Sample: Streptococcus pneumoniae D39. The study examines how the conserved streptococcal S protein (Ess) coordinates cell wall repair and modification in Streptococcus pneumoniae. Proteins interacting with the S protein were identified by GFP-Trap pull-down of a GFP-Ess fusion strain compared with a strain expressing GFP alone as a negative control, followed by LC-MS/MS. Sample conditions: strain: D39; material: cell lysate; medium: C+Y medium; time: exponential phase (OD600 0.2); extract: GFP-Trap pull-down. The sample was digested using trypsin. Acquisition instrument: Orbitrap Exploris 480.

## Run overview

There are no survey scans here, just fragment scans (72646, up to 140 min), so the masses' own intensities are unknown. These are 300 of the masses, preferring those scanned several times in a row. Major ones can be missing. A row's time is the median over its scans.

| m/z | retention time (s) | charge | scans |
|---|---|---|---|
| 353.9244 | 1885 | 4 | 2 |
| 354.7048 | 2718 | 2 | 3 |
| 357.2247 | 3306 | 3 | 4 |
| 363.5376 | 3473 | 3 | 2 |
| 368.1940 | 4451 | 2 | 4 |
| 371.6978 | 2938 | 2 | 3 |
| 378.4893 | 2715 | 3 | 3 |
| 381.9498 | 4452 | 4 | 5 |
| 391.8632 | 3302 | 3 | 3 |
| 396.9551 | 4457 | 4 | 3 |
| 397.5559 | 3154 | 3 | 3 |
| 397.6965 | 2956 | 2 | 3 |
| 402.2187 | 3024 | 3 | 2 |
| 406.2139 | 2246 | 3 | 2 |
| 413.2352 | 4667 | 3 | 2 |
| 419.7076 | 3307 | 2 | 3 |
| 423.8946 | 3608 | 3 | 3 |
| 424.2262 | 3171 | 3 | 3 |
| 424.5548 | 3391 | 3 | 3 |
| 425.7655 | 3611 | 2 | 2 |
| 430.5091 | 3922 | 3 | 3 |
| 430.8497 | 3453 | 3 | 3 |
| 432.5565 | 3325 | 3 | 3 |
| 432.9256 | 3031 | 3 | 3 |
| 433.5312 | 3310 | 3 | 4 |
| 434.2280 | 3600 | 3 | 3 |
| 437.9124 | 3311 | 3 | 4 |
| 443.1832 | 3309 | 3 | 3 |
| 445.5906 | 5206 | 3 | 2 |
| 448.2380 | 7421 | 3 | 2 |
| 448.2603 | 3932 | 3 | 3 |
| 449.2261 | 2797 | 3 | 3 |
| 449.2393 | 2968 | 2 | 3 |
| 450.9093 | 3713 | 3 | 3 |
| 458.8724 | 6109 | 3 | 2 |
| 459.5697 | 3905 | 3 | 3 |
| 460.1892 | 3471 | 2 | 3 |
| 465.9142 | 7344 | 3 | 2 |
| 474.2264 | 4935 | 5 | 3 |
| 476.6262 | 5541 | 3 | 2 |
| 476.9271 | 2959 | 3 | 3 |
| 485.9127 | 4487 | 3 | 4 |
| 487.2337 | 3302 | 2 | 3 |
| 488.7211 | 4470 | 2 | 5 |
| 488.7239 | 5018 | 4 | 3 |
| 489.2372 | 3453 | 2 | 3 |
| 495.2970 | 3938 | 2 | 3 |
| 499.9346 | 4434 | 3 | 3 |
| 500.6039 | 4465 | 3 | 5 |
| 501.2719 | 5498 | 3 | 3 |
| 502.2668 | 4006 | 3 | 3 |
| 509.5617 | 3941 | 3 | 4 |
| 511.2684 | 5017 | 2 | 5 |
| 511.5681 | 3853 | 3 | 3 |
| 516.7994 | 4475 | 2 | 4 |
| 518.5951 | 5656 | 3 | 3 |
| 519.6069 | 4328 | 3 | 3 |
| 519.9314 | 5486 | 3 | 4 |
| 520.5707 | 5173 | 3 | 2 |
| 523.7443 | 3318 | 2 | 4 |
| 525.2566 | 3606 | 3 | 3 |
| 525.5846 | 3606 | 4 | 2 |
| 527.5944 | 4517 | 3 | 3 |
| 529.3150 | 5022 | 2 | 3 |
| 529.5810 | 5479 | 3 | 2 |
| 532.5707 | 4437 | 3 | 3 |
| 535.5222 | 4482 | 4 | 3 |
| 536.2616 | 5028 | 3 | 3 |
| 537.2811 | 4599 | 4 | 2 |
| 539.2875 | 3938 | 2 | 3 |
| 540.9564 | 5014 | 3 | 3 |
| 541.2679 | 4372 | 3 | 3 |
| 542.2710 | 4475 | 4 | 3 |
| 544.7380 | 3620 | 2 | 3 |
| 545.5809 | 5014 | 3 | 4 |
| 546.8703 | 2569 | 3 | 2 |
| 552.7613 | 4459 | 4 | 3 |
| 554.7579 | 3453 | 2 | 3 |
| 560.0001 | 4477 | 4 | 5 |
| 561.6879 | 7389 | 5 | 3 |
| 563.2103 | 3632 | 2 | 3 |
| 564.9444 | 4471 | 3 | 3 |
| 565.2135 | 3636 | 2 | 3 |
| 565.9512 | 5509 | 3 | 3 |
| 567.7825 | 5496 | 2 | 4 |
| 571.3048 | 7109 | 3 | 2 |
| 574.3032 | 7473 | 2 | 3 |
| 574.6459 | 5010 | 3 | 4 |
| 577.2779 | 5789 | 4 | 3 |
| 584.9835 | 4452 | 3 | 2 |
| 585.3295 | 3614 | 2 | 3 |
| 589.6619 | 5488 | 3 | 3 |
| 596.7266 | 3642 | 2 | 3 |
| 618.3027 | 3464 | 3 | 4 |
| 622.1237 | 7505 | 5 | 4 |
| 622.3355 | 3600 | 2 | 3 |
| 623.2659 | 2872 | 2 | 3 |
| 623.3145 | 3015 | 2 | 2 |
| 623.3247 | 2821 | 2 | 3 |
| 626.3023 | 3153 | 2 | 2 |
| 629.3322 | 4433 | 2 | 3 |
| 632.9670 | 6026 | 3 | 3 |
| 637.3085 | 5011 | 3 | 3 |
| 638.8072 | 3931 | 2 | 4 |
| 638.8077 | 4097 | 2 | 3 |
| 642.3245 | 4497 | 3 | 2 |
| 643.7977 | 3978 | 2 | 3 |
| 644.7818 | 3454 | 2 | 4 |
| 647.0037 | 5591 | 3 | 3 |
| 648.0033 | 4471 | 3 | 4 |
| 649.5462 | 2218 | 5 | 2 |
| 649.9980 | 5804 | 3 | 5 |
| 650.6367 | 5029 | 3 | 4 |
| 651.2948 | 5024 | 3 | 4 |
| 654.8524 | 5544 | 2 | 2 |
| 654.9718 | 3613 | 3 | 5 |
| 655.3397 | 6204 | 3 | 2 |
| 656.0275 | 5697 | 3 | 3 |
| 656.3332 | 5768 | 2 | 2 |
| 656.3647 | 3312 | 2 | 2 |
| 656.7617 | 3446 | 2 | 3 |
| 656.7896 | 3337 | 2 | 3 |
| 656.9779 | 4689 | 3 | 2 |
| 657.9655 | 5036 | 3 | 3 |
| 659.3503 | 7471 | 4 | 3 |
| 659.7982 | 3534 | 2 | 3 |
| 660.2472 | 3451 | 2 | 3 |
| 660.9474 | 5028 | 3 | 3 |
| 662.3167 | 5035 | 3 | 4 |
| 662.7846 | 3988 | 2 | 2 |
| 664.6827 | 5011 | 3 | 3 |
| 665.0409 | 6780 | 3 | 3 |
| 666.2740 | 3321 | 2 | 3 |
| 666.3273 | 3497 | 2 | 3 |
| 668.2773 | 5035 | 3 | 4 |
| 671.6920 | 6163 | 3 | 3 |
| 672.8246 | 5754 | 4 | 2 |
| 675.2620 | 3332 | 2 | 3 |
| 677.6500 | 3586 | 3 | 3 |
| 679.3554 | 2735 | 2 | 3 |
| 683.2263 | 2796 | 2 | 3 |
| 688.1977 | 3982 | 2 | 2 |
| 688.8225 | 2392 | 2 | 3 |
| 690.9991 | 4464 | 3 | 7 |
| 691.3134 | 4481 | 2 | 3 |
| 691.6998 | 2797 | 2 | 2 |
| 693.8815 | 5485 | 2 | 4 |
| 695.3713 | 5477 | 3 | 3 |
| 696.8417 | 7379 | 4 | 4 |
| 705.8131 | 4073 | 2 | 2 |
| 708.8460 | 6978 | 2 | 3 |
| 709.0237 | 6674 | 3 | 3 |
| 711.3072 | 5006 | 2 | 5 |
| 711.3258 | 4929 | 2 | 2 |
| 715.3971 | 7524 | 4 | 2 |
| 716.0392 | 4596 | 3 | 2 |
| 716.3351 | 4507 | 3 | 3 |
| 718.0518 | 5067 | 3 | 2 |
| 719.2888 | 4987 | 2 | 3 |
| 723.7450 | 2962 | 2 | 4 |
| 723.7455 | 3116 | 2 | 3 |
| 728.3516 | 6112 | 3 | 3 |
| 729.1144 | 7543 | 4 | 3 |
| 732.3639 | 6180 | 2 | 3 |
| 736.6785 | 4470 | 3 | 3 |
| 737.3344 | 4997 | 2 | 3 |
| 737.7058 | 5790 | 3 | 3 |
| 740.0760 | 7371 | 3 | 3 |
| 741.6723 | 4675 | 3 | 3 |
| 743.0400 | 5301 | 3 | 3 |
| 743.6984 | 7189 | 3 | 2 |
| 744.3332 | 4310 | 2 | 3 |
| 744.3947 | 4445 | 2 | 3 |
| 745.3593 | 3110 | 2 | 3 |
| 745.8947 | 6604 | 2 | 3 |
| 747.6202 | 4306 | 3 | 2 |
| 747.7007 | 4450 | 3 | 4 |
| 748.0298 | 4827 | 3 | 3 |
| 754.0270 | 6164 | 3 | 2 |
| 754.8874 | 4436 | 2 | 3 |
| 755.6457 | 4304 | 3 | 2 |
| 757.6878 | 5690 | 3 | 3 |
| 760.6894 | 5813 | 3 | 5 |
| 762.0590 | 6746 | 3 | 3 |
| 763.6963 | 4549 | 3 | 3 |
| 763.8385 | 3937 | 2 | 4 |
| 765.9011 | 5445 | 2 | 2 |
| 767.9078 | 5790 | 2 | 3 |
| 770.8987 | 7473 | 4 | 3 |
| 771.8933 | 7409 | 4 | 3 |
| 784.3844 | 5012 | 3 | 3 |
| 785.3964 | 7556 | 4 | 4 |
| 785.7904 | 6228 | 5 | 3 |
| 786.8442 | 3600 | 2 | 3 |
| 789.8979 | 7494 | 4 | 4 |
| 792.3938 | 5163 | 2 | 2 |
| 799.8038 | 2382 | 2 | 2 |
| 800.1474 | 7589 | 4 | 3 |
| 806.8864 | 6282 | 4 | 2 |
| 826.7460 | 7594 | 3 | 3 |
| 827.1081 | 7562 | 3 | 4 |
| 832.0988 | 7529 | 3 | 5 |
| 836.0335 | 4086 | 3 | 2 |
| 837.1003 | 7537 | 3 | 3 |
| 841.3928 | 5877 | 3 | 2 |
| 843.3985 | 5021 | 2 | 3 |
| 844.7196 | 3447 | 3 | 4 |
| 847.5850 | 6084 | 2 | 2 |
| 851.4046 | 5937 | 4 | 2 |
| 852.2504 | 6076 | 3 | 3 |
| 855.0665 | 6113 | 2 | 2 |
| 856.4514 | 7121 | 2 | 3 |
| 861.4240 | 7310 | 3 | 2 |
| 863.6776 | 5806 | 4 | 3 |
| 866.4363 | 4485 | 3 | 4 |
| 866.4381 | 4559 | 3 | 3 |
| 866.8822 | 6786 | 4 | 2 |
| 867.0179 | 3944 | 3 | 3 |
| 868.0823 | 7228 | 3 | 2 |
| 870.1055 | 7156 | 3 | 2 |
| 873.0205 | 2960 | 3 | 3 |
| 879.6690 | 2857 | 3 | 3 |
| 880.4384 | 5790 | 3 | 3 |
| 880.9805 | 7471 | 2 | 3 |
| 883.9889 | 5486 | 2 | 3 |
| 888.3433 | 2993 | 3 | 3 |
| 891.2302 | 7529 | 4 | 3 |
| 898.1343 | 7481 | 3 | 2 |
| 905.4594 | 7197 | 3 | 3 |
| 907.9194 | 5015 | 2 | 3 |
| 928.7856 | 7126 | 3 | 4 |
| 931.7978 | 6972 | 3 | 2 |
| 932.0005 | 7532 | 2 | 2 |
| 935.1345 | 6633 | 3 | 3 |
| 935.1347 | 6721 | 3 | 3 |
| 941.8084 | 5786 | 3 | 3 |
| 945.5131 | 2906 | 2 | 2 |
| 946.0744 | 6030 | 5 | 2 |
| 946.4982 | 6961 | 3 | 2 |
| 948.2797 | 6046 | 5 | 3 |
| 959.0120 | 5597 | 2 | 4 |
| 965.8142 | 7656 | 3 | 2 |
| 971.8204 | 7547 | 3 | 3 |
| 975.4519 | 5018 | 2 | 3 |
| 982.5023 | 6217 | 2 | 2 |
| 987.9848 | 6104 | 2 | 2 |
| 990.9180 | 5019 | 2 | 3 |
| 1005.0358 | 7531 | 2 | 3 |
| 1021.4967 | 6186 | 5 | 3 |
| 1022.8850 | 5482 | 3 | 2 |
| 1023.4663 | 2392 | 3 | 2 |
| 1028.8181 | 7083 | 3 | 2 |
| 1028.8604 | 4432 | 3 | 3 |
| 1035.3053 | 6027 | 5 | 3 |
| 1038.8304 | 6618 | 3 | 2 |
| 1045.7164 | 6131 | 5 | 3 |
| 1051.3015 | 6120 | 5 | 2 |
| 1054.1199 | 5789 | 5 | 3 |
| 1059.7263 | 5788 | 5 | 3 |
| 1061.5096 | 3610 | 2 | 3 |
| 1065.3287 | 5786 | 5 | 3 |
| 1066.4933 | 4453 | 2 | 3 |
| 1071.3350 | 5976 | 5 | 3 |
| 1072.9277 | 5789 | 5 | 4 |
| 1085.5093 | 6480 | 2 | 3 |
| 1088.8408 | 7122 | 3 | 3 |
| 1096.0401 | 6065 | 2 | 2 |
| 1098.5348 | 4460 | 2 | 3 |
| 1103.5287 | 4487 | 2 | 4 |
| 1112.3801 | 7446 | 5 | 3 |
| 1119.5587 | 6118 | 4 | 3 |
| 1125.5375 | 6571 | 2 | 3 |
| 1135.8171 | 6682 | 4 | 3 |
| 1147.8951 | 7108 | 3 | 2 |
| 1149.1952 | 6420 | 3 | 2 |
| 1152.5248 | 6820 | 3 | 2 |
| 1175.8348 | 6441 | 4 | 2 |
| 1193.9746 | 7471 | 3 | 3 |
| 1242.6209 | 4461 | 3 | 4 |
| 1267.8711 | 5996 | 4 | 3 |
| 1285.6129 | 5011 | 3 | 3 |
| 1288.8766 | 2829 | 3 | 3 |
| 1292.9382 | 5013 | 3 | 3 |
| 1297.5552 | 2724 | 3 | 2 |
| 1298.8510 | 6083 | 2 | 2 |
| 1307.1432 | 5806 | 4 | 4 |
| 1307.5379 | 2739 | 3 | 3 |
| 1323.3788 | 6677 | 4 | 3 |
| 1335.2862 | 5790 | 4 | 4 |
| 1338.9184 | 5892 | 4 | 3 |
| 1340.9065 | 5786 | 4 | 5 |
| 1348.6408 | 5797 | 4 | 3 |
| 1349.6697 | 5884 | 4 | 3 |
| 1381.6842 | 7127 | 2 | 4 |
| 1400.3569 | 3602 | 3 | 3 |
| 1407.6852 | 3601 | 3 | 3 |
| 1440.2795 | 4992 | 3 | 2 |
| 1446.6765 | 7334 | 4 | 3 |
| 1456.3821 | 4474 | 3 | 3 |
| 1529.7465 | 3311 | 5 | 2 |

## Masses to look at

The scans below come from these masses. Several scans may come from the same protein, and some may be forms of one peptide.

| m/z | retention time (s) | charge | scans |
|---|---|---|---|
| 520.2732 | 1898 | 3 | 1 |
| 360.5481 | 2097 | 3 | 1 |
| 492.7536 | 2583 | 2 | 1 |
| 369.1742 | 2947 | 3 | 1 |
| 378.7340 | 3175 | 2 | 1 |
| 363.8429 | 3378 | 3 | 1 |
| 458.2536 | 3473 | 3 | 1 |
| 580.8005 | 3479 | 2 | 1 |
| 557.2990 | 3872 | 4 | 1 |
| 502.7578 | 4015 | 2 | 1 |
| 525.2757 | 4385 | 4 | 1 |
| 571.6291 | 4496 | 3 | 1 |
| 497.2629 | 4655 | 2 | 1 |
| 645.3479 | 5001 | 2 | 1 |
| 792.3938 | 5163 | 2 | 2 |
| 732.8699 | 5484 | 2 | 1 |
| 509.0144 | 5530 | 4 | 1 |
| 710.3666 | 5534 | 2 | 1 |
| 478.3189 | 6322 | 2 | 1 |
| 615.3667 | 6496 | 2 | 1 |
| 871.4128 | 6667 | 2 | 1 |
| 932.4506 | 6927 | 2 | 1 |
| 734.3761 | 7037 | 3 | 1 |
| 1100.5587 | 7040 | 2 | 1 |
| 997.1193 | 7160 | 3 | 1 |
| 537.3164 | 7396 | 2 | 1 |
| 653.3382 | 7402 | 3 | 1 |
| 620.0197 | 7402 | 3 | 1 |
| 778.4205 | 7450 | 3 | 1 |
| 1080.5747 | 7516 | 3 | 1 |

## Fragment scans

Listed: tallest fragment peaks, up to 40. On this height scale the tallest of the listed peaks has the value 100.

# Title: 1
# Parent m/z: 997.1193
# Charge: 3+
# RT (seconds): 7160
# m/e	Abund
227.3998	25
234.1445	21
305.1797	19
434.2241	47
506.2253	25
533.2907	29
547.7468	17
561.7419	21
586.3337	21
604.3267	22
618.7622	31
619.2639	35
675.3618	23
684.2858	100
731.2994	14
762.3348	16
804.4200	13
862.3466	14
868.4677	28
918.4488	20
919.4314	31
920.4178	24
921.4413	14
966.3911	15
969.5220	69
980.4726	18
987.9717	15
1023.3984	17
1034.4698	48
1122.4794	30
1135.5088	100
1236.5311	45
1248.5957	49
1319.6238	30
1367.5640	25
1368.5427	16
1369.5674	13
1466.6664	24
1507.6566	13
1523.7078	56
Peptide candidates:
- SPYASPTDM(ox)GVNMVGFAITDDEAAVEASK | 65%
- SPYSSPTDMGVNMVGFAITDDEAAVEASK | 5%
Protein: UPF0371 protein SPD_0310 (SPD_0310, Q04MC1) (or a close relative), if the peptide is right
Ions assigned (first sequence): y2 = 234.14 | y3 = 305.18 | y4 = 434.22 | b5 = 506.23 | y5 = 533.29 | y6 = 604.33 | y7 = 675.36 | y8 = 804.42 | y9 = 919.43 | b9 = 966.39 | b10 = 1023.40 | y10 = 1034.47 | b11 = 1122.48 | y11 = 1135.51 | b12 = 1236.53 | y12 = 1248.60 | y13 = 1319.62 | b13 = 1367.56 | y15 = 1523.71

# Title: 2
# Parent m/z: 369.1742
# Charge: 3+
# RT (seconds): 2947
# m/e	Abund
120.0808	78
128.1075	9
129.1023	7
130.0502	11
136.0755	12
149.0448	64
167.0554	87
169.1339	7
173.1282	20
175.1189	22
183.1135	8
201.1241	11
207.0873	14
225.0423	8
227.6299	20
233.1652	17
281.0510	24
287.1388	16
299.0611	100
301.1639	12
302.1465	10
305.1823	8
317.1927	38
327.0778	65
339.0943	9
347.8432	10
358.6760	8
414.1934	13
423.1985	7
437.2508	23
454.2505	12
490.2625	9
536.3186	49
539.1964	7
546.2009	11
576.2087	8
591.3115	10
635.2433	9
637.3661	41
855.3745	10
Peptide candidates:
- M(ox)LEDFHAAR | 99%
Protein: UPF0371 protein SPD_0310 (SPD_0310, Q04MC1) (or a close relative)
Ions assigned: imm(F) = 120.08 | y1 = 175.12 | y4++ = 227.63 | y5++ = 301.16 | y3 = 317.19 | precursor-CH4SO+++ = 347.84 | y6++ = 358.68 | y7-H2O++ = 414.19 | y7++ = 423.20 | y4 = 454.25

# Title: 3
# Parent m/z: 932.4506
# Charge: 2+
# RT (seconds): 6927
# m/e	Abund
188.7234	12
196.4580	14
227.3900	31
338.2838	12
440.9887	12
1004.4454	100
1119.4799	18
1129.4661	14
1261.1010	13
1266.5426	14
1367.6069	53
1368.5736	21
Peptide candidates:
- LGINVTFDPYYQYDR | 90%
Protein: UPF0371 protein SPD_0310 (SPD_0310, Q04MC1) (or a close relative)
Ions assigned: y7 = 1004.45 | y8 = 1119.48 | y9 = 1266.54 | y10 = 1367.61

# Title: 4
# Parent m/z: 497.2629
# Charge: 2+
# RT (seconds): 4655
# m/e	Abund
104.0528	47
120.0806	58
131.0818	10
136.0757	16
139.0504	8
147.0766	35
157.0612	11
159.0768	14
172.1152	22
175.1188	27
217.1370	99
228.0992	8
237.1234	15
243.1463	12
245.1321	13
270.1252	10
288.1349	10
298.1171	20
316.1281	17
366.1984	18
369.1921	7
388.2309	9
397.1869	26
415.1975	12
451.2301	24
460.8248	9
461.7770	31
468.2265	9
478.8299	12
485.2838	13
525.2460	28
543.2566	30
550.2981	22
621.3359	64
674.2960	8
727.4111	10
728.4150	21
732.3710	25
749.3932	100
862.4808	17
Peptide candidates:
- MIQAVFER | 99%
Protein: Ribosomal processing cysteine protease Prp (SPD_0990, A0A0H2ZMG0)
Ions assigned: imm(M) = 104.05 | imm(F) = 120.08 | y1 = 175.12 | a2 = 217.14 | b2 = 245.13 | y6-H2O++ = 366.20 | y3 = 451.23 | y4 = 550.30 | y5 = 621.34 | y6-NH3 = 732.37 | y6 = 749.39 | y7 = 862.48

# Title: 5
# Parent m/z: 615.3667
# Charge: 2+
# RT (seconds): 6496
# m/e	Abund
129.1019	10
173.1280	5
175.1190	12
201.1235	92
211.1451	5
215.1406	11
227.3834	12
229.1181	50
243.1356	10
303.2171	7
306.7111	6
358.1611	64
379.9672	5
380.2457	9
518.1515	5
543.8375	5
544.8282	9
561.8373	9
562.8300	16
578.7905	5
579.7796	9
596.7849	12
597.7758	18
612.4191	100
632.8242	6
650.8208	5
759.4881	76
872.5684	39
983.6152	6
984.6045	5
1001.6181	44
Peptide candidates:
- DIEIFPVLKR | 99%
Protein: UPF0371 protein SPD_0310 (SPD_0310, Q04MC1) (or a close relative)
Ions assigned: y1 = 175.12 | a2 = 201.12 | int. IE-CO = 215.14 | b2 = 229.12 | int. IE = 243.14 | y2 = 303.22 | y5++ = 306.71 | b3 = 358.16 | y6++ = 380.25 | y5 = 612.42 | y6 = 759.49 | y7 = 872.57 | y8-H2O = 983.62 | y8 = 1001.62

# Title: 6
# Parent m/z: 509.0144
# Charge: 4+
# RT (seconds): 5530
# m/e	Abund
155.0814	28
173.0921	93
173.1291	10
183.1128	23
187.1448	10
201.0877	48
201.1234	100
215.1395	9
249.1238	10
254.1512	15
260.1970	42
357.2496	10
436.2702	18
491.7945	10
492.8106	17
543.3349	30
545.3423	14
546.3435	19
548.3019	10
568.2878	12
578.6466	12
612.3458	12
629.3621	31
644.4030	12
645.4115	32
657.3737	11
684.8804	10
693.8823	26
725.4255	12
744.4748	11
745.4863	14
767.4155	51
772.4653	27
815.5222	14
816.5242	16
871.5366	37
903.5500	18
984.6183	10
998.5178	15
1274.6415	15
Peptide candidates:
- NQLEKN(deam)GIDSYLHYPIK | 25%
- N(deam)QLEKNGIDSYLHYPIK | 15%
Protein: UPF0371 protein SPD_0310 (SPD_0310, Q04MC1) (or a close relative), if the peptide is right
Ions assigned (first sequence): y2 = 260.20 | y3 = 357.25 | y9++ = 568.29 | y5 = 657.37

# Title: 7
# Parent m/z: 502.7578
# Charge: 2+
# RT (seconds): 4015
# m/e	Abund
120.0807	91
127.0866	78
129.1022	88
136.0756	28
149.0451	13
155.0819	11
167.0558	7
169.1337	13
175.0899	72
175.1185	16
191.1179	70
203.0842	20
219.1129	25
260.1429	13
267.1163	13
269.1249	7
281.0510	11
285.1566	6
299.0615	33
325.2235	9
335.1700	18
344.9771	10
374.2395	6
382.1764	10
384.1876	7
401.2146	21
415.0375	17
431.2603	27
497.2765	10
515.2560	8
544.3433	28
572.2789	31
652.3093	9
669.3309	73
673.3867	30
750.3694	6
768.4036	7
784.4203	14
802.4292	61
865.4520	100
Peptide candidates:
- AMEELGNLK | 99%
Protein: UPF0371 protein SPD_0310 (SPD_0310, Q04MC1) (or a close relative)
Ions assigned: y1-H2O = 129.10 | a2 = 175.09 | b2 = 203.08 | int. LGN = 285.16 | y3 = 374.24 | y4 = 431.26 | y5 = 544.34 | y6 = 673.39 | y7-H2O = 784.42 | y7 = 802.43

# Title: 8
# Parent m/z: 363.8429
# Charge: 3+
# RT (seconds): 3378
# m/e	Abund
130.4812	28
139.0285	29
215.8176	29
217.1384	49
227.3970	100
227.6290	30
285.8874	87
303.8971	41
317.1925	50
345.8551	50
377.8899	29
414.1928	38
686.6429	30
Peptide candidates:
- MLEDFHAAR | 90%
Protein: UPF0371 protein SPD_0310 (SPD_0310, Q04MC1) (or a close relative)
Ions assigned: a2 = 217.14 | y4++ = 227.63 | y3 = 317.19 | y7-H2O++ = 414.19

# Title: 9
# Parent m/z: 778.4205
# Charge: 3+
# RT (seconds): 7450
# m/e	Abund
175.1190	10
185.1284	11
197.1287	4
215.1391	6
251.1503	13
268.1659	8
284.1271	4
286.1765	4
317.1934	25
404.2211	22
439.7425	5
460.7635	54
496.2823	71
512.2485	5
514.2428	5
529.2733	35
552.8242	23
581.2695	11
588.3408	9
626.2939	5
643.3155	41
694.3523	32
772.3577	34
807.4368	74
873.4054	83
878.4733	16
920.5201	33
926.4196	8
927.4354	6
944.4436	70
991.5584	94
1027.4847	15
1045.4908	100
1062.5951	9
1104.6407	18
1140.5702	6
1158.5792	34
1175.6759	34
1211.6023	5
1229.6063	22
Peptide candidates:
- LHSNEILIALAITATENPDAAR | 99%
Protein: UPF0371 protein SPD_0310 (SPD_0310, Q04MC1) (or a close relative)
Ions assigned: y1 = 175.12 | int. IA = 185.13 | int. IT-H2O = 197.13 | int. IT = 215.14 | b2 = 251.15 | int. AIT-H2O = 268.17 | int. AIT = 286.18 | y3 = 317.19 | b7++ = 404.22 | b8++ = 460.76 | b9++ = 496.28 | y5-NH3 = 512.25 | y10-H2O++ = 514.24 | y5 = 529.27 | b10++ = 552.82 | b5 = 581.27 | b11++ = 588.34 | y6-NH3 = 626.29 | y6 = 643.32 | b6 = 694.35 | y7 = 772.36 | b7 = 807.44 | y8 = 873.41 | b8 = 920.52 | y9 = 944.44 | b9 = 991.56 | y10-H2O = 1027.48 | y10 = 1045.49 | b10 = 1104.64 | y11-H2O = 1140.57 | y11 = 1158.58 | b11 = 1175.68 | y12-H2O = 1211.60 | y12 = 1229.61

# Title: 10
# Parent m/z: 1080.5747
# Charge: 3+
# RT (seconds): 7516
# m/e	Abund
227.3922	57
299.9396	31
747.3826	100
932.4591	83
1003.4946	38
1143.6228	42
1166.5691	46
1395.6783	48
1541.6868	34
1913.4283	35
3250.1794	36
Peptide candidates:
- LIDKFNELGIFVGSVVITQYAGQPAADAFR | 60%
Protein: UPF0371 protein SPD_0310 (SPD_0310, Q04MC1) (or a close relative), if the peptide is right
Ions assigned: y7 = 747.38 | y9 = 932.46 | y10 = 1003.49 | b10 = 1143.62 | y11 = 1166.57 | y13 = 1395.68

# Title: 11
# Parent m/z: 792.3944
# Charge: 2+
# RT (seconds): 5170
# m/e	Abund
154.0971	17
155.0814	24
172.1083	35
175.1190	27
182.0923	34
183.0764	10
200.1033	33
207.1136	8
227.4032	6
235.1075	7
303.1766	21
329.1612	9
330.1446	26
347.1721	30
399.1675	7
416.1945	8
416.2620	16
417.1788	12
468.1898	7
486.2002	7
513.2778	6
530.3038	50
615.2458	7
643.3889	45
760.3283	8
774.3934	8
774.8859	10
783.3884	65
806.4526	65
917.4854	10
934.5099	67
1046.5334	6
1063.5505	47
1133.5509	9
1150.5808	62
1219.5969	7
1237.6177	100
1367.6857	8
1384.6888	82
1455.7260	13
Peptide candidates:
- QAFSSEQYLNLQR | 99%
Protein: UPF0371 protein SPD_0310 (SPD_0310, Q04MC1) (or a close relative)
Ions assigned: a2 = 172.11 | y1 = 175.12 | b2-H2O = 182.09 | b2-NH3 = 183.08 | b2 = 200.10 | int. FS-CO = 207.11 | int. FS = 235.11 | y2 = 303.18 | b3-H2O = 329.16 | b3-NH3 = 330.14 | b3 = 347.17 | b4-H2O = 416.19 | y3 = 416.26 | b4-NH3 = 417.18 | y4-NH3 = 513.28 | y4 = 530.30 | y5 = 643.39 | b7-H2O = 760.33 | precursor-H2O++ = 783.39 | y6 = 806.45 | y7-NH3 = 917.49 | y7 = 934.51 | y8-NH3 = 1046.53 | y8 = 1063.55 | y9-NH3 = 1133.55 | y9 = 1150.58 | y10-H2O = 1219.60 | y10 = 1237.62 | y11 = 1384.69 | y12 = 1455.73

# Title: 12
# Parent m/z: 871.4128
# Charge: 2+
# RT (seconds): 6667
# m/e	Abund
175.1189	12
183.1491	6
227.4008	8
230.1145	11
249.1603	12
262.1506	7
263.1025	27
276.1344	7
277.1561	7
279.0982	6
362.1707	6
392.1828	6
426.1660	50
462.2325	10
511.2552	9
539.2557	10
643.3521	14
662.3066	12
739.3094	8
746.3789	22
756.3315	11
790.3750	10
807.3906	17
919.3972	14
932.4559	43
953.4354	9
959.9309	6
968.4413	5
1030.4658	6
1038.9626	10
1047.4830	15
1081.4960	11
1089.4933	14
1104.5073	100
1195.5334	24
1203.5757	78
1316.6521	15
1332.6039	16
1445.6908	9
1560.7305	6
Peptide candidates:
- FDYIVGDWSNEQLR | 99%
Protein: Transcriptional regulator (SPD_0668, A0A0H2ZN07)
Ions assigned: y1 = 175.12 | int. YI-CO = 249.16 | b2 = 263.10 | int. YI = 277.16 | int. DY = 279.10 | int. DYI = 392.18 | b3 = 426.17 | y6 = 746.38 | y7 = 932.46 | y8-NH3 = 1030.47 | y8 = 1047.48 | y9 = 1104.51 | y10 = 1203.58 | y11 = 1316.65

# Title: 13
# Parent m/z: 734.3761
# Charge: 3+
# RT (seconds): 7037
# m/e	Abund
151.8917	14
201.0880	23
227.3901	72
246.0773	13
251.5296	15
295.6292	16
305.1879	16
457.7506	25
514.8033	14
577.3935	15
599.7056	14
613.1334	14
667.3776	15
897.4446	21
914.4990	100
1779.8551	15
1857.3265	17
Peptide candidates:
- AEETGGPALAFELPNGEIVTGK picked at isotope +1 | 60%
Protein: UPF0371 protein SPD_0310 (SPD_0310, Q04MC1), if the peptide is right
Ions assigned: b2 = 201.09 | y3 = 305.19 | y9++ = 457.75 | b10 = 897.44 | y9 = 914.50 | b18-NH3 = 1779.86

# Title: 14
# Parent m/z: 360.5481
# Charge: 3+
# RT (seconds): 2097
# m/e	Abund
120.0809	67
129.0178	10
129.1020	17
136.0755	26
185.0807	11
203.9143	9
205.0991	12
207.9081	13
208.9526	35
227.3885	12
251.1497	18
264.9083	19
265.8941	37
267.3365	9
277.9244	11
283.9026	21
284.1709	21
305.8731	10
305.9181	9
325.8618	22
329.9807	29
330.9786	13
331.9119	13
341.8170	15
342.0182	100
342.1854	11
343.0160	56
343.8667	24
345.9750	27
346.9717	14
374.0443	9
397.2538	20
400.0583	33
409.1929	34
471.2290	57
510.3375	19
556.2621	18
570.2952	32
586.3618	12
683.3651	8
Peptide candidates:
- NRAEVILHK | 99%
Protein: Pantothenate kinase (coaA, Q04L73)
Ions assigned: y1-H2O = 129.10 | y2 = 284.17 | b3 = 342.19 | y3 = 397.25 | b4 = 471.23 | y4 = 510.34 | b5 = 570.30

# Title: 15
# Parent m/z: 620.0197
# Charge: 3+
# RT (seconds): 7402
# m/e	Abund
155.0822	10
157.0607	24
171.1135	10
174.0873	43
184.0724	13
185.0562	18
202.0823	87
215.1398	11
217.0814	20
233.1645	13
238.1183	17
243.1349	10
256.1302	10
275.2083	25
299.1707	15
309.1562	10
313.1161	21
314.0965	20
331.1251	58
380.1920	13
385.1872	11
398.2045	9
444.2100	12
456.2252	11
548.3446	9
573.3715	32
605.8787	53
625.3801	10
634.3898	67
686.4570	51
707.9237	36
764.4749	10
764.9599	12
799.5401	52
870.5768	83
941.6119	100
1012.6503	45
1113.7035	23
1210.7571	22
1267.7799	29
Peptide candidates:
- NSELFGPTAAALINAIKK | 99%
Protein: UPF0371 protein SPD_0310 (SPD_0310, Q04MC1) (or a close relative)
Ions assigned: int. GP = 155.08 | a2 = 174.09 | b2-H2O = 184.07 | b2-NH3 = 185.06 | b2 = 202.08 | int. EL-CO = 215.14 | int. SE = 217.08 | int. GPT-H2O = 238.12 | int. EL = 243.13 | int. GPT = 256.13 | y2 = 275.21 | int. INA = 299.17 | b3-H2O = 313.12 | b3-NH3 = 314.10 | b3 = 331.13 | b4 = 444.21 | y11-H2O++ = 548.34 | y5 = 573.37 | y12++ = 605.88 | y13-H2O++ = 625.38 | y13++ = 634.39 | y6 = 686.46 | y14++ = 707.92 | y7 = 799.54 | y8 = 870.58 | y9 = 941.61 | y10 = 1012.65 | y11 = 1113.70 | y12 = 1210.76 | y13 = 1267.78

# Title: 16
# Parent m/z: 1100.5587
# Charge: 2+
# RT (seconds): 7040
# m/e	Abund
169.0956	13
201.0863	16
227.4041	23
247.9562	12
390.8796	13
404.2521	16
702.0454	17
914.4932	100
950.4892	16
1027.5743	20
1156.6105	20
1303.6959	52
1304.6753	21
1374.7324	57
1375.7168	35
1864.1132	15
Peptide candidates:
- AEETGGPALAFELPNGEIVTGK | 90%
Protein: UPF0371 protein SPD_0310 (SPD_0310, Q04MC1)
Ions assigned: int. PA = 169.10 | b2 = 201.09 | y4 = 404.25 | y9 = 914.49 | y10 = 1027.57 | y11 = 1156.61 | y12 = 1303.70 | y13 = 1374.73

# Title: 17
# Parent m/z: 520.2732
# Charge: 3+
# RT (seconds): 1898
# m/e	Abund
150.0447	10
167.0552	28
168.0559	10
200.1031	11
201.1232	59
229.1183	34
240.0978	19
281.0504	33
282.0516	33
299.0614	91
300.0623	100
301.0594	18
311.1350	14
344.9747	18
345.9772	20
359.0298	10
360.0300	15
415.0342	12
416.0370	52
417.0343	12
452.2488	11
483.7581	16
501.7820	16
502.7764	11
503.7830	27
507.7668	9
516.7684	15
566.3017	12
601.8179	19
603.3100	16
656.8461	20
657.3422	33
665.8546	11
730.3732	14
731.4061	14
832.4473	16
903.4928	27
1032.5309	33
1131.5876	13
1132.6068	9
Peptide candidates:
- VEQAVEATKEQAQK | 99%
Protein: Helicase (SPD_0490, A0A0H2ZMK3)
Ions assigned: a2 = 201.12 | b2 = 229.12 | y8++ = 452.25 | y9-H2O++ = 507.77 | y9++ = 516.77 | y10++ = 566.30 | y11++ = 601.82 | y5 = 603.31 | y12-H2O++ = 656.85 | y12-NH3++ = 657.34 | y12++ = 665.85 | y13++ = 730.37 | y6 = 731.41 | y7 = 832.45 | y8 = 903.49 | y9 = 1032.53 | y10 = 1131.59

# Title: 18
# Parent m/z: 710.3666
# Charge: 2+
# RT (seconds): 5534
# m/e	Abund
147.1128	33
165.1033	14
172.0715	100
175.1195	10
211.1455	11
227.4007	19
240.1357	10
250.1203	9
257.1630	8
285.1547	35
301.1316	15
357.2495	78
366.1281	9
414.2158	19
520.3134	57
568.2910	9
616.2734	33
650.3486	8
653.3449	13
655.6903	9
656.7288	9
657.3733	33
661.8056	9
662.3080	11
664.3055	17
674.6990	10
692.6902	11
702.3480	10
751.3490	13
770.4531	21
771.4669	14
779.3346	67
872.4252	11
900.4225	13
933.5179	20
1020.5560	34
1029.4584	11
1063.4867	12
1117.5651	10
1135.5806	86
Peptide candidates:
- NGIDSYLHYPIK | 99%
Protein: UPF0371 protein SPD_0310 (SPD_0310, Q04MC1) (or a close relative)
Ions assigned: y1 = 147.11 | b2 = 172.07 | int. PI = 211.15 | a3 = 257.16 | b3 = 285.15 | int. HY = 301.13 | y3 = 357.25 | int. DSY = 366.13 | int. YLH = 414.22 | y4 = 520.31 | y9++ = 568.29 | y11++ = 653.34 | y5 = 657.37 | y6 = 770.45 | a8 = 872.43 | b8 = 900.42 | y7 = 933.52 | y8 = 1020.56 | b9 = 1063.49 | y9-H2O = 1117.57 | y9 = 1135.58

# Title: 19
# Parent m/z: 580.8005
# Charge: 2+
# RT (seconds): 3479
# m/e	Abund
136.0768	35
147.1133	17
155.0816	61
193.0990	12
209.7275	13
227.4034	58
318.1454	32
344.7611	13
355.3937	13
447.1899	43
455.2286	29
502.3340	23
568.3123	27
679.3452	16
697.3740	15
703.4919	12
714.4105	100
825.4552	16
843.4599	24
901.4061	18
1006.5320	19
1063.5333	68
Peptide candidates:
- PGYEPDNKIK | 99%
Protein: UPF0371 protein SPD_0310 (SPD_0310, Q04MC1) (or a close relative)
Ions assigned: imm(Y) = 136.08 | y1 = 147.11 | b2 = 155.08 | b3 = 318.15 | b4 = 447.19 | int. PDNK = 455.23 | y4 = 502.33 | int. PDNKI = 568.31 | y6 = 714.41 | y7-H2O = 825.46 | y7 = 843.46 | b8 = 901.41 | y8 = 1006.53 | y9 = 1063.53

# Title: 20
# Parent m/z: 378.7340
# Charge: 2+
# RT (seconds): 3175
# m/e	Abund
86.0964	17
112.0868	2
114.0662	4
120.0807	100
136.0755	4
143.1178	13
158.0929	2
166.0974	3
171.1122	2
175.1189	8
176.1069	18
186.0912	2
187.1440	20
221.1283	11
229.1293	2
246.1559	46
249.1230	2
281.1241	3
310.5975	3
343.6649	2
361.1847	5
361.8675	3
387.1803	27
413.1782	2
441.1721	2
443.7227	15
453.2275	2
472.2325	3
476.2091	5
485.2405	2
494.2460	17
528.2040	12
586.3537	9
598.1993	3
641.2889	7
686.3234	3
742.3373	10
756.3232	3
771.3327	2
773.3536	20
Peptide candidates:
- GIGPATIK | 60%
Protein: Helicase (SPD_0490, A0A0H2ZMK3), if the peptide is right
Ions assigned: imm(L/I) = 86.10 | a2 = 143.12 | b2 = 171.11 | y6 = 586.35

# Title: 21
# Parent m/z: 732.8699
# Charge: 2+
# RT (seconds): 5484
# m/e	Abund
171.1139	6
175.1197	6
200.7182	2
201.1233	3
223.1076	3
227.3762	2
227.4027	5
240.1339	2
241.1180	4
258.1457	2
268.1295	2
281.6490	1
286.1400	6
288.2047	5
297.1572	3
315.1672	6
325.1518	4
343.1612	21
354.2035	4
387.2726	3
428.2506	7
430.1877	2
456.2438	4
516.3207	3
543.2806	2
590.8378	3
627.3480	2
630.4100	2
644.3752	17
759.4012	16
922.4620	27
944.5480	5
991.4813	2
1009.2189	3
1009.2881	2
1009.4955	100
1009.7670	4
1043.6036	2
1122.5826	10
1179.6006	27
Peptide candidates:
- GDLGISYDQEVLR | 99%
Protein: UPF0371 protein SPD_0310 (SPD_0310, Q04MC1) (or a close relative)
Ions assigned: int. LG = 171.11 | y1 = 175.12 | int. IS = 201.12 | a3 = 258.15 | b3-H2O = 268.13 | b3 = 286.14 | y2 = 288.20 | a4 = 315.17 | b4-H2O = 325.15 | b4 = 343.16 | y3 = 387.27 | a5 = 428.25 | b5 = 456.24 | y4 = 516.32 | b6 = 543.28 | y5-NH3 = 627.35 | y5 = 644.38 | y6 = 759.40 | y7 = 922.46 | y8-H2O = 991.48 | y8 = 1009.50 | y9 = 1122.58 | y10 = 1179.60

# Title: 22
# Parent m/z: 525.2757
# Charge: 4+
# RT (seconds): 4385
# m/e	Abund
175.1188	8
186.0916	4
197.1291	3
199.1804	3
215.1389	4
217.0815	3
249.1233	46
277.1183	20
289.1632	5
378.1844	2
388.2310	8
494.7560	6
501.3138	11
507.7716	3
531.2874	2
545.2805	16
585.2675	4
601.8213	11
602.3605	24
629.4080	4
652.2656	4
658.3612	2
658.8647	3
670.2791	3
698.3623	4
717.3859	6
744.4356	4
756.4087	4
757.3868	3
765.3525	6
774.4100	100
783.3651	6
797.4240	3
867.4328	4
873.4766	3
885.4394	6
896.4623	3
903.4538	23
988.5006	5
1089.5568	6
Peptide candidates:
- GSEAHSTIILTDEDKNVLR | 99%
Protein: UPF0371 protein SPD_0310 (SPD_0310, Q04MC1) (or a close relative)
Ions assigned: y1 = 175.12 | y8++ = 494.76 | y4 = 501.31 | y9++ = 545.28 | y10++ = 601.82 | y5 = 629.41 | b7-H2O = 652.27 | y11++ = 658.36 | y11++ isotope = 658.86 | b7 = 670.28 | y6 = 744.44 | b8-H2O = 765.35 | b8 = 783.37 | y7 = 873.48 | y8 = 988.50 | y9 = 1089.56
Likely co-fragmented peptide: FEGDTLVNR, 2+, precursor 525.76. Ions: b2 = 277.12 | y2 = 289.16 | y3 = 388.23 | y5 = 602.36 | y6 = 717.39 | y7 = 774.41 | y8 = 903.45

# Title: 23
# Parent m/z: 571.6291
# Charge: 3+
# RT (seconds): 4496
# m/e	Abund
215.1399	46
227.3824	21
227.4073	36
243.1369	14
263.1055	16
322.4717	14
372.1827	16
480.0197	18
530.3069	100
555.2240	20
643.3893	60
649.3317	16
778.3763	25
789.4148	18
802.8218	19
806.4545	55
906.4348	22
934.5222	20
Peptide candidates:
- KQAFSSEQYLNLQR picked at isotope +1 | 90%
Protein: UPF0371 protein SPD_0310 (SPD_0310, Q04MC1) (or a close relative)
Ions assigned: y4 = 530.31 | y5 = 643.39 | b6 = 649.33 | b7 = 778.38 | y6 = 806.45 | b8 = 906.43 | y7 = 934.52

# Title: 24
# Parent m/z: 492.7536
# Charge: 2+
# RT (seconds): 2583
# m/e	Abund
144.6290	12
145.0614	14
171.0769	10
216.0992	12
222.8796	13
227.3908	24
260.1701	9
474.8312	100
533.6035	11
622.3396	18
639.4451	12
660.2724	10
Peptide candidates:
- SGAFSSTVTK | 90%
Protein: Helicase (SPD_0490, A0A0H2ZMK3)
Ions assigned: b2 = 145.06 | b3 = 216.10 | y6 = 622.34

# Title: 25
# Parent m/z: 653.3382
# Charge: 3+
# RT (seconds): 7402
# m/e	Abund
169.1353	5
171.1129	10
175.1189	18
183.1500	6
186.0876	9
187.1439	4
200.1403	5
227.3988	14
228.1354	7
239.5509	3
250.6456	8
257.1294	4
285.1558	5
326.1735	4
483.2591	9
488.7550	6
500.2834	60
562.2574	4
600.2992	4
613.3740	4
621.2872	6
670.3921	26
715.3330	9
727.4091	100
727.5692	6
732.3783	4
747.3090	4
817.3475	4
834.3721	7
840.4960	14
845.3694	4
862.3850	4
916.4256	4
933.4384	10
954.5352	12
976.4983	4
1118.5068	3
Peptide candidates:
- VANSVEDFAANLGGLPLDR | 99%
Protein: Helicase (SPD_0490, A0A0H2ZMK3)
Ions assigned: b2 = 171.11 | y1 = 175.12 | int. AN = 186.09 | int. NL-CO = 200.14 | int. NL = 228.14 | y4++ = 250.65 | b3 = 285.16 | int. PLD = 326.17 | y4-NH3 = 483.26 | y4 = 500.28 | b6 = 600.30 | y5 = 613.37 | y6 = 670.39 | b7 = 715.33 | y7 = 727.41 | y8 = 840.50 | b8-NH3 = 845.37 | b8 = 862.39 | b9 = 933.44 | y9 = 954.54 | b11 = 1118.51

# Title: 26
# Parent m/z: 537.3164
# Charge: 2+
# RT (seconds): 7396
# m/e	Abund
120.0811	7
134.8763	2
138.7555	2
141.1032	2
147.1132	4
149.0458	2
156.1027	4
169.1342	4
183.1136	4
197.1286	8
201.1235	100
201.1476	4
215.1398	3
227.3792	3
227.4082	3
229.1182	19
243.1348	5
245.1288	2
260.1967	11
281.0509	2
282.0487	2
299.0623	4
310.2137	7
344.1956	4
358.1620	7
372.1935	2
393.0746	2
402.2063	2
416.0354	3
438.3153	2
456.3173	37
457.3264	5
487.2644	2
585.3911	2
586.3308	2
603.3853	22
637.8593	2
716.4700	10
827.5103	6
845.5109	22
Against scan 5, this peptide measures about 156.10 Da lighter. The peaks in common include scan 5's b2 and b3. Moved by the same mass: that scan's y2 to 147.11 (y1 here), y5 to 456.32 (y4 here), y6 to 603.39 (y5 here), y7 to 716.47 (y6 here), y8 to 845.51 (y7 here).
Peptide candidates:
- DIEIFPVLK | 99%
Protein: UPF0371 protein SPD_0310 (SPD_0310, Q04MC1) (or a close relative)
Ions assigned: imm(F) = 120.08 | y1 = 147.11 | int. PV-CO = 169.13 | int. PV = 197.13 | a2 = 201.12 | int. IE-CO = 215.14 | b2 = 229.12 | int. IE = 243.13 | int. FP = 245.13 | y2 = 260.20 | int. PVL = 310.21 | int. FPV = 344.20 | b3 = 358.16 | y4 = 456.32 | y5 = 603.39 | y6 = 716.47 | y7 = 845.51

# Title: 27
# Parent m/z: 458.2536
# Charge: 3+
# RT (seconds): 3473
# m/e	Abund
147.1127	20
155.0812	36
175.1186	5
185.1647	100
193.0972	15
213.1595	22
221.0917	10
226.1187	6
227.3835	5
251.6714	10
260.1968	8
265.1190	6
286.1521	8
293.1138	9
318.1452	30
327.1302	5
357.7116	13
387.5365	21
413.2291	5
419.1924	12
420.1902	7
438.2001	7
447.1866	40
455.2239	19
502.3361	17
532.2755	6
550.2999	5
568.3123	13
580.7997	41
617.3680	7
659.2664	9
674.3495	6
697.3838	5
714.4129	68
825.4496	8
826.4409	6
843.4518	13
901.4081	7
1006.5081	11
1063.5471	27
Compared with scan 19, the neutral mass is about 212.15 Da heavier. The peaks in common include that scan's y1, y4, y6, y7 and y9.
Peptide candidates:
- VLPGYEPDNKIK | 99%
Protein: UPF0371 protein SPD_0310 (SPD_0310, Q04MC1) (or a close relative)
Ions assigned: y1 = 147.11 | int. PG = 155.08 | a2 = 185.16 | int. GY-CO = 193.10 | b2 = 213.16 | int. GY = 221.09 | y4++ = 251.67 | y2 = 260.20 | int. YE-CO = 265.12 | int. YE = 293.11 | int. PGY = 318.15 | int. PDN = 327.13 | y6++ = 357.71 | y10+++ = 387.54 | y7-H2O++ = 413.23 | int. PGYE = 447.19 | int. PDNK = 455.22 | y4 = 502.34 | y9++ = 532.28 | int. PDNKI = 568.31 | y10++ = 580.80 | y5 = 617.37 | int. PGYEPD = 659.27 | y6-NH3 = 697.38 | y6 = 714.41 | y7-H2O = 825.45 | y7-NH3 = 826.44 | y7 = 843.45 | y8 = 1006.51 | y9 = 1063.55

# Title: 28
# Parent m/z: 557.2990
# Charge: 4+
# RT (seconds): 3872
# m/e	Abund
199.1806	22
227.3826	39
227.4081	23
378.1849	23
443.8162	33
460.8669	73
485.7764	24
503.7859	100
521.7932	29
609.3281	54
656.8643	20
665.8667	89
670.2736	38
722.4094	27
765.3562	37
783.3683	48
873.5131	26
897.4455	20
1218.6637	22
Compared with scan 22, this peptide measures about 128.09 Da heavier. The peaks in common include scan 22's b7 and b8. Moved by the same mass, divided by the ion's charge: that scan's y9++ to 609.33 (y10++ here), y10++ to 665.87 (y11++ here), y11++ to 722.41 (y12++ here).
Peptide candidates:
- GSEAHSTIILTDEDKNVLRK | 60%
Protein: UPF0371 protein SPD_0310 (SPD_0310, Q04MC1) (or a close relative), if the peptide is right
Ions assigned: y10++ = 609.33 | y11-H2O++ = 656.86 | y11++ = 665.87 | b7 = 670.27 | y12++ = 722.41 | b8-H2O = 765.36 | b8 = 783.37 | b17-NH3++ = 897.45

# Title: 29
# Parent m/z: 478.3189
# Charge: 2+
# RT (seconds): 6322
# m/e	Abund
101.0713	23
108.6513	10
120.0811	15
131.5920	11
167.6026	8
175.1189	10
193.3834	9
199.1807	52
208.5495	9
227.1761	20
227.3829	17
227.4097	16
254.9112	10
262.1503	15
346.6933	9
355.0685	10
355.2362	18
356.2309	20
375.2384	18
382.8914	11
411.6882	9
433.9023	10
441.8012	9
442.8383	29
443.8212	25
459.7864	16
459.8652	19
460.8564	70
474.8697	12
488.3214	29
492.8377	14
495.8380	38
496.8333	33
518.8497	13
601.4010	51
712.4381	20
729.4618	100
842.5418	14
Peptide candidates:
- LLQILLSR | 90%
- IIQIIISR | 10%
Leucine and isoleucine cannot be told apart here.
Protein: Pantothenate kinase (coaA, Q04L73)
Ions assigned (first sequence): imm(Q) = 101.07 | y1 = 175.12 | a2 = 199.18 | b2 = 227.18 | y2 = 262.15 | b3 = 355.24 | y6-H2O++ = 356.23 | y3 = 375.24 | y4 = 488.32 | y5 = 601.40 | y6-NH3 = 712.44 | y6 = 729.46 | y7 = 842.54

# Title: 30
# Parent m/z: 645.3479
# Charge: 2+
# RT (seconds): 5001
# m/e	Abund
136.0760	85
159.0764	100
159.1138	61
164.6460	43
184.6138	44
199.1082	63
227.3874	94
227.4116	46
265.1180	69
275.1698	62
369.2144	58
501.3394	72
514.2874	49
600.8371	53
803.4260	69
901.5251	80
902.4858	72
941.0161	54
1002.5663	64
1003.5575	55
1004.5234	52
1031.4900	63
Peptide candidates:
- ASETGTLELLQK | 90%
Protein: DegV domain-containing protein SP_0742 (SP_0742, Q97RQ6)
Ions assigned: b2 = 159.08 | y2 = 275.17 | y4 = 501.34 | y11-H2O++ = 600.84 | y8 = 901.53 | y9 = 1002.57

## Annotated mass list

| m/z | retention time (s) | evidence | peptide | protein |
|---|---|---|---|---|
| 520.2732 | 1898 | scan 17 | VEQAVEATKEQAQK | Helicase (A0A0H2ZMK3) |
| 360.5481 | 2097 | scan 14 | NRAEVILHK | coaA |
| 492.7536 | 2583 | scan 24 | SGAFSSTVTK | Helicase (A0A0H2ZMK3) |
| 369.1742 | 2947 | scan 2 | M(ox)LEDFHAAR | SPD_0310 (or a close relative) |
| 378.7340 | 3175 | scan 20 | GIGPATIK (uncertain) | Helicase (A0A0H2ZMK3), if the peptide is right |
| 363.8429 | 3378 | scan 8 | MLEDFHAAR | SPD_0310 (or a close relative) |
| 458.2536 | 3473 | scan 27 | VLPGYEPDNKIK | SPD_0310 (or a close relative) |
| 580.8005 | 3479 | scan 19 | PGYEPDNKIK | SPD_0310 (or a close relative) |
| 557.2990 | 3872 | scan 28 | GSEAHSTIILTDEDKNVLRK (uncertain) | SPD_0310 (or a close relative), if the peptide is right |
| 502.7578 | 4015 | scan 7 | AMEELGNLK | SPD_0310 (or a close relative) |
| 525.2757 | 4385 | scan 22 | GSEAHSTIILTDEDKNVLR | SPD_0310 (or a close relative) |
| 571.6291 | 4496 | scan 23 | KQAFSSEQYLNLQR picked at isotope +1 | SPD_0310 (or a close relative) |
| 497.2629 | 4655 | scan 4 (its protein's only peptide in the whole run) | MIQAVFER | Ribosomal processing cysteine protease Prp (A0A0H2ZMG0) (rests on one peptide) |
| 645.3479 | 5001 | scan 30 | ASETGTLELLQK | SP_0742 |
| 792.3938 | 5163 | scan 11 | QAFSSEQYLNLQR | SPD_0310 (or a close relative) |
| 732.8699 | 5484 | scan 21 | GDLGISYDQEVLR | SPD_0310 (or a close relative) |
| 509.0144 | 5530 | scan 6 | NQLEKN(deam)GIDSYLHYPIK (only a guess) | SPD_0310 (or a close relative), if the peptide is right |
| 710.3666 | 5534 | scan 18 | NGIDSYLHYPIK | SPD_0310 (or a close relative) |
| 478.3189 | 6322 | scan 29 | LLQILLSR | coaA |
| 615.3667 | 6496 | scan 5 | DIEIFPVLKR | SPD_0310 (or a close relative) |
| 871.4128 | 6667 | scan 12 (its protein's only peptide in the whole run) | FDYIVGDWSNEQLR | Transcriptional regulator (A0A0H2ZN07) (rests on one peptide) |
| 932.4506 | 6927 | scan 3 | LGINVTFDPYYQYDR | SPD_0310 (or a close relative) |
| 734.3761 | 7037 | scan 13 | AEETGGPALAFELPNGEIVTGK picked at isotope +1 (uncertain) | SPD_0310, if the peptide is right |
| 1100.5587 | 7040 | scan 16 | AEETGGPALAFELPNGEIVTGK | SPD_0310 |
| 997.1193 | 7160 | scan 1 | SPYASPTDM(ox)GVNMVGFAITDDEAAVEASK (uncertain) | SPD_0310 (or a close relative), if the peptide is right |
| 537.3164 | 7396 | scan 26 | DIEIFPVLK | SPD_0310 (or a close relative) |
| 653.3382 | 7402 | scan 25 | VANSVEDFAANLGGLPLDR | Helicase (A0A0H2ZMK3) |
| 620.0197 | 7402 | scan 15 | NSELFGPTAAALINAIKK | SPD_0310 (or a close relative) |
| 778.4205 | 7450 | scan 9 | LHSNEILIALAITATENPDAAR | SPD_0310 (or a close relative) |
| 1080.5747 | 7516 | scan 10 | LIDKFNELGIFVGSVVITQYAGQPAADAFR (uncertain) | SPD_0310 (or a close relative), if the peptide is right |

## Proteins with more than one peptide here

- Scans 2, 3, 5, 7, 8, 9, 11, 15, 16, 18, 19, 21, 22, 23, 26 and 27: 15 peptides of UPF0371 protein SPD_0310 (SPD_0310, Q04MC1). These scans cover residues 3-16, 38-58, 85-97, 133-144, 255-264, 352-391, 425-474 and 476-490 of its 494 residues. 14 of the peptides could also come from a close relative. Scans 1, 6, 10, 13 and 28 may belong here too.
- Scans 14 and 29: 2 peptides of Pantothenate kinase (coaA, Q04L73). These scans cover residues 103-110 and 285-293 of its 306 residues.
- Scans 17, 24 and 25: 3 peptides of Helicase (SPD_0490, A0A0H2ZMK3). These scans cover residues 18-27 and 54-86 of its 131 residues. Scan 20 may belong here too.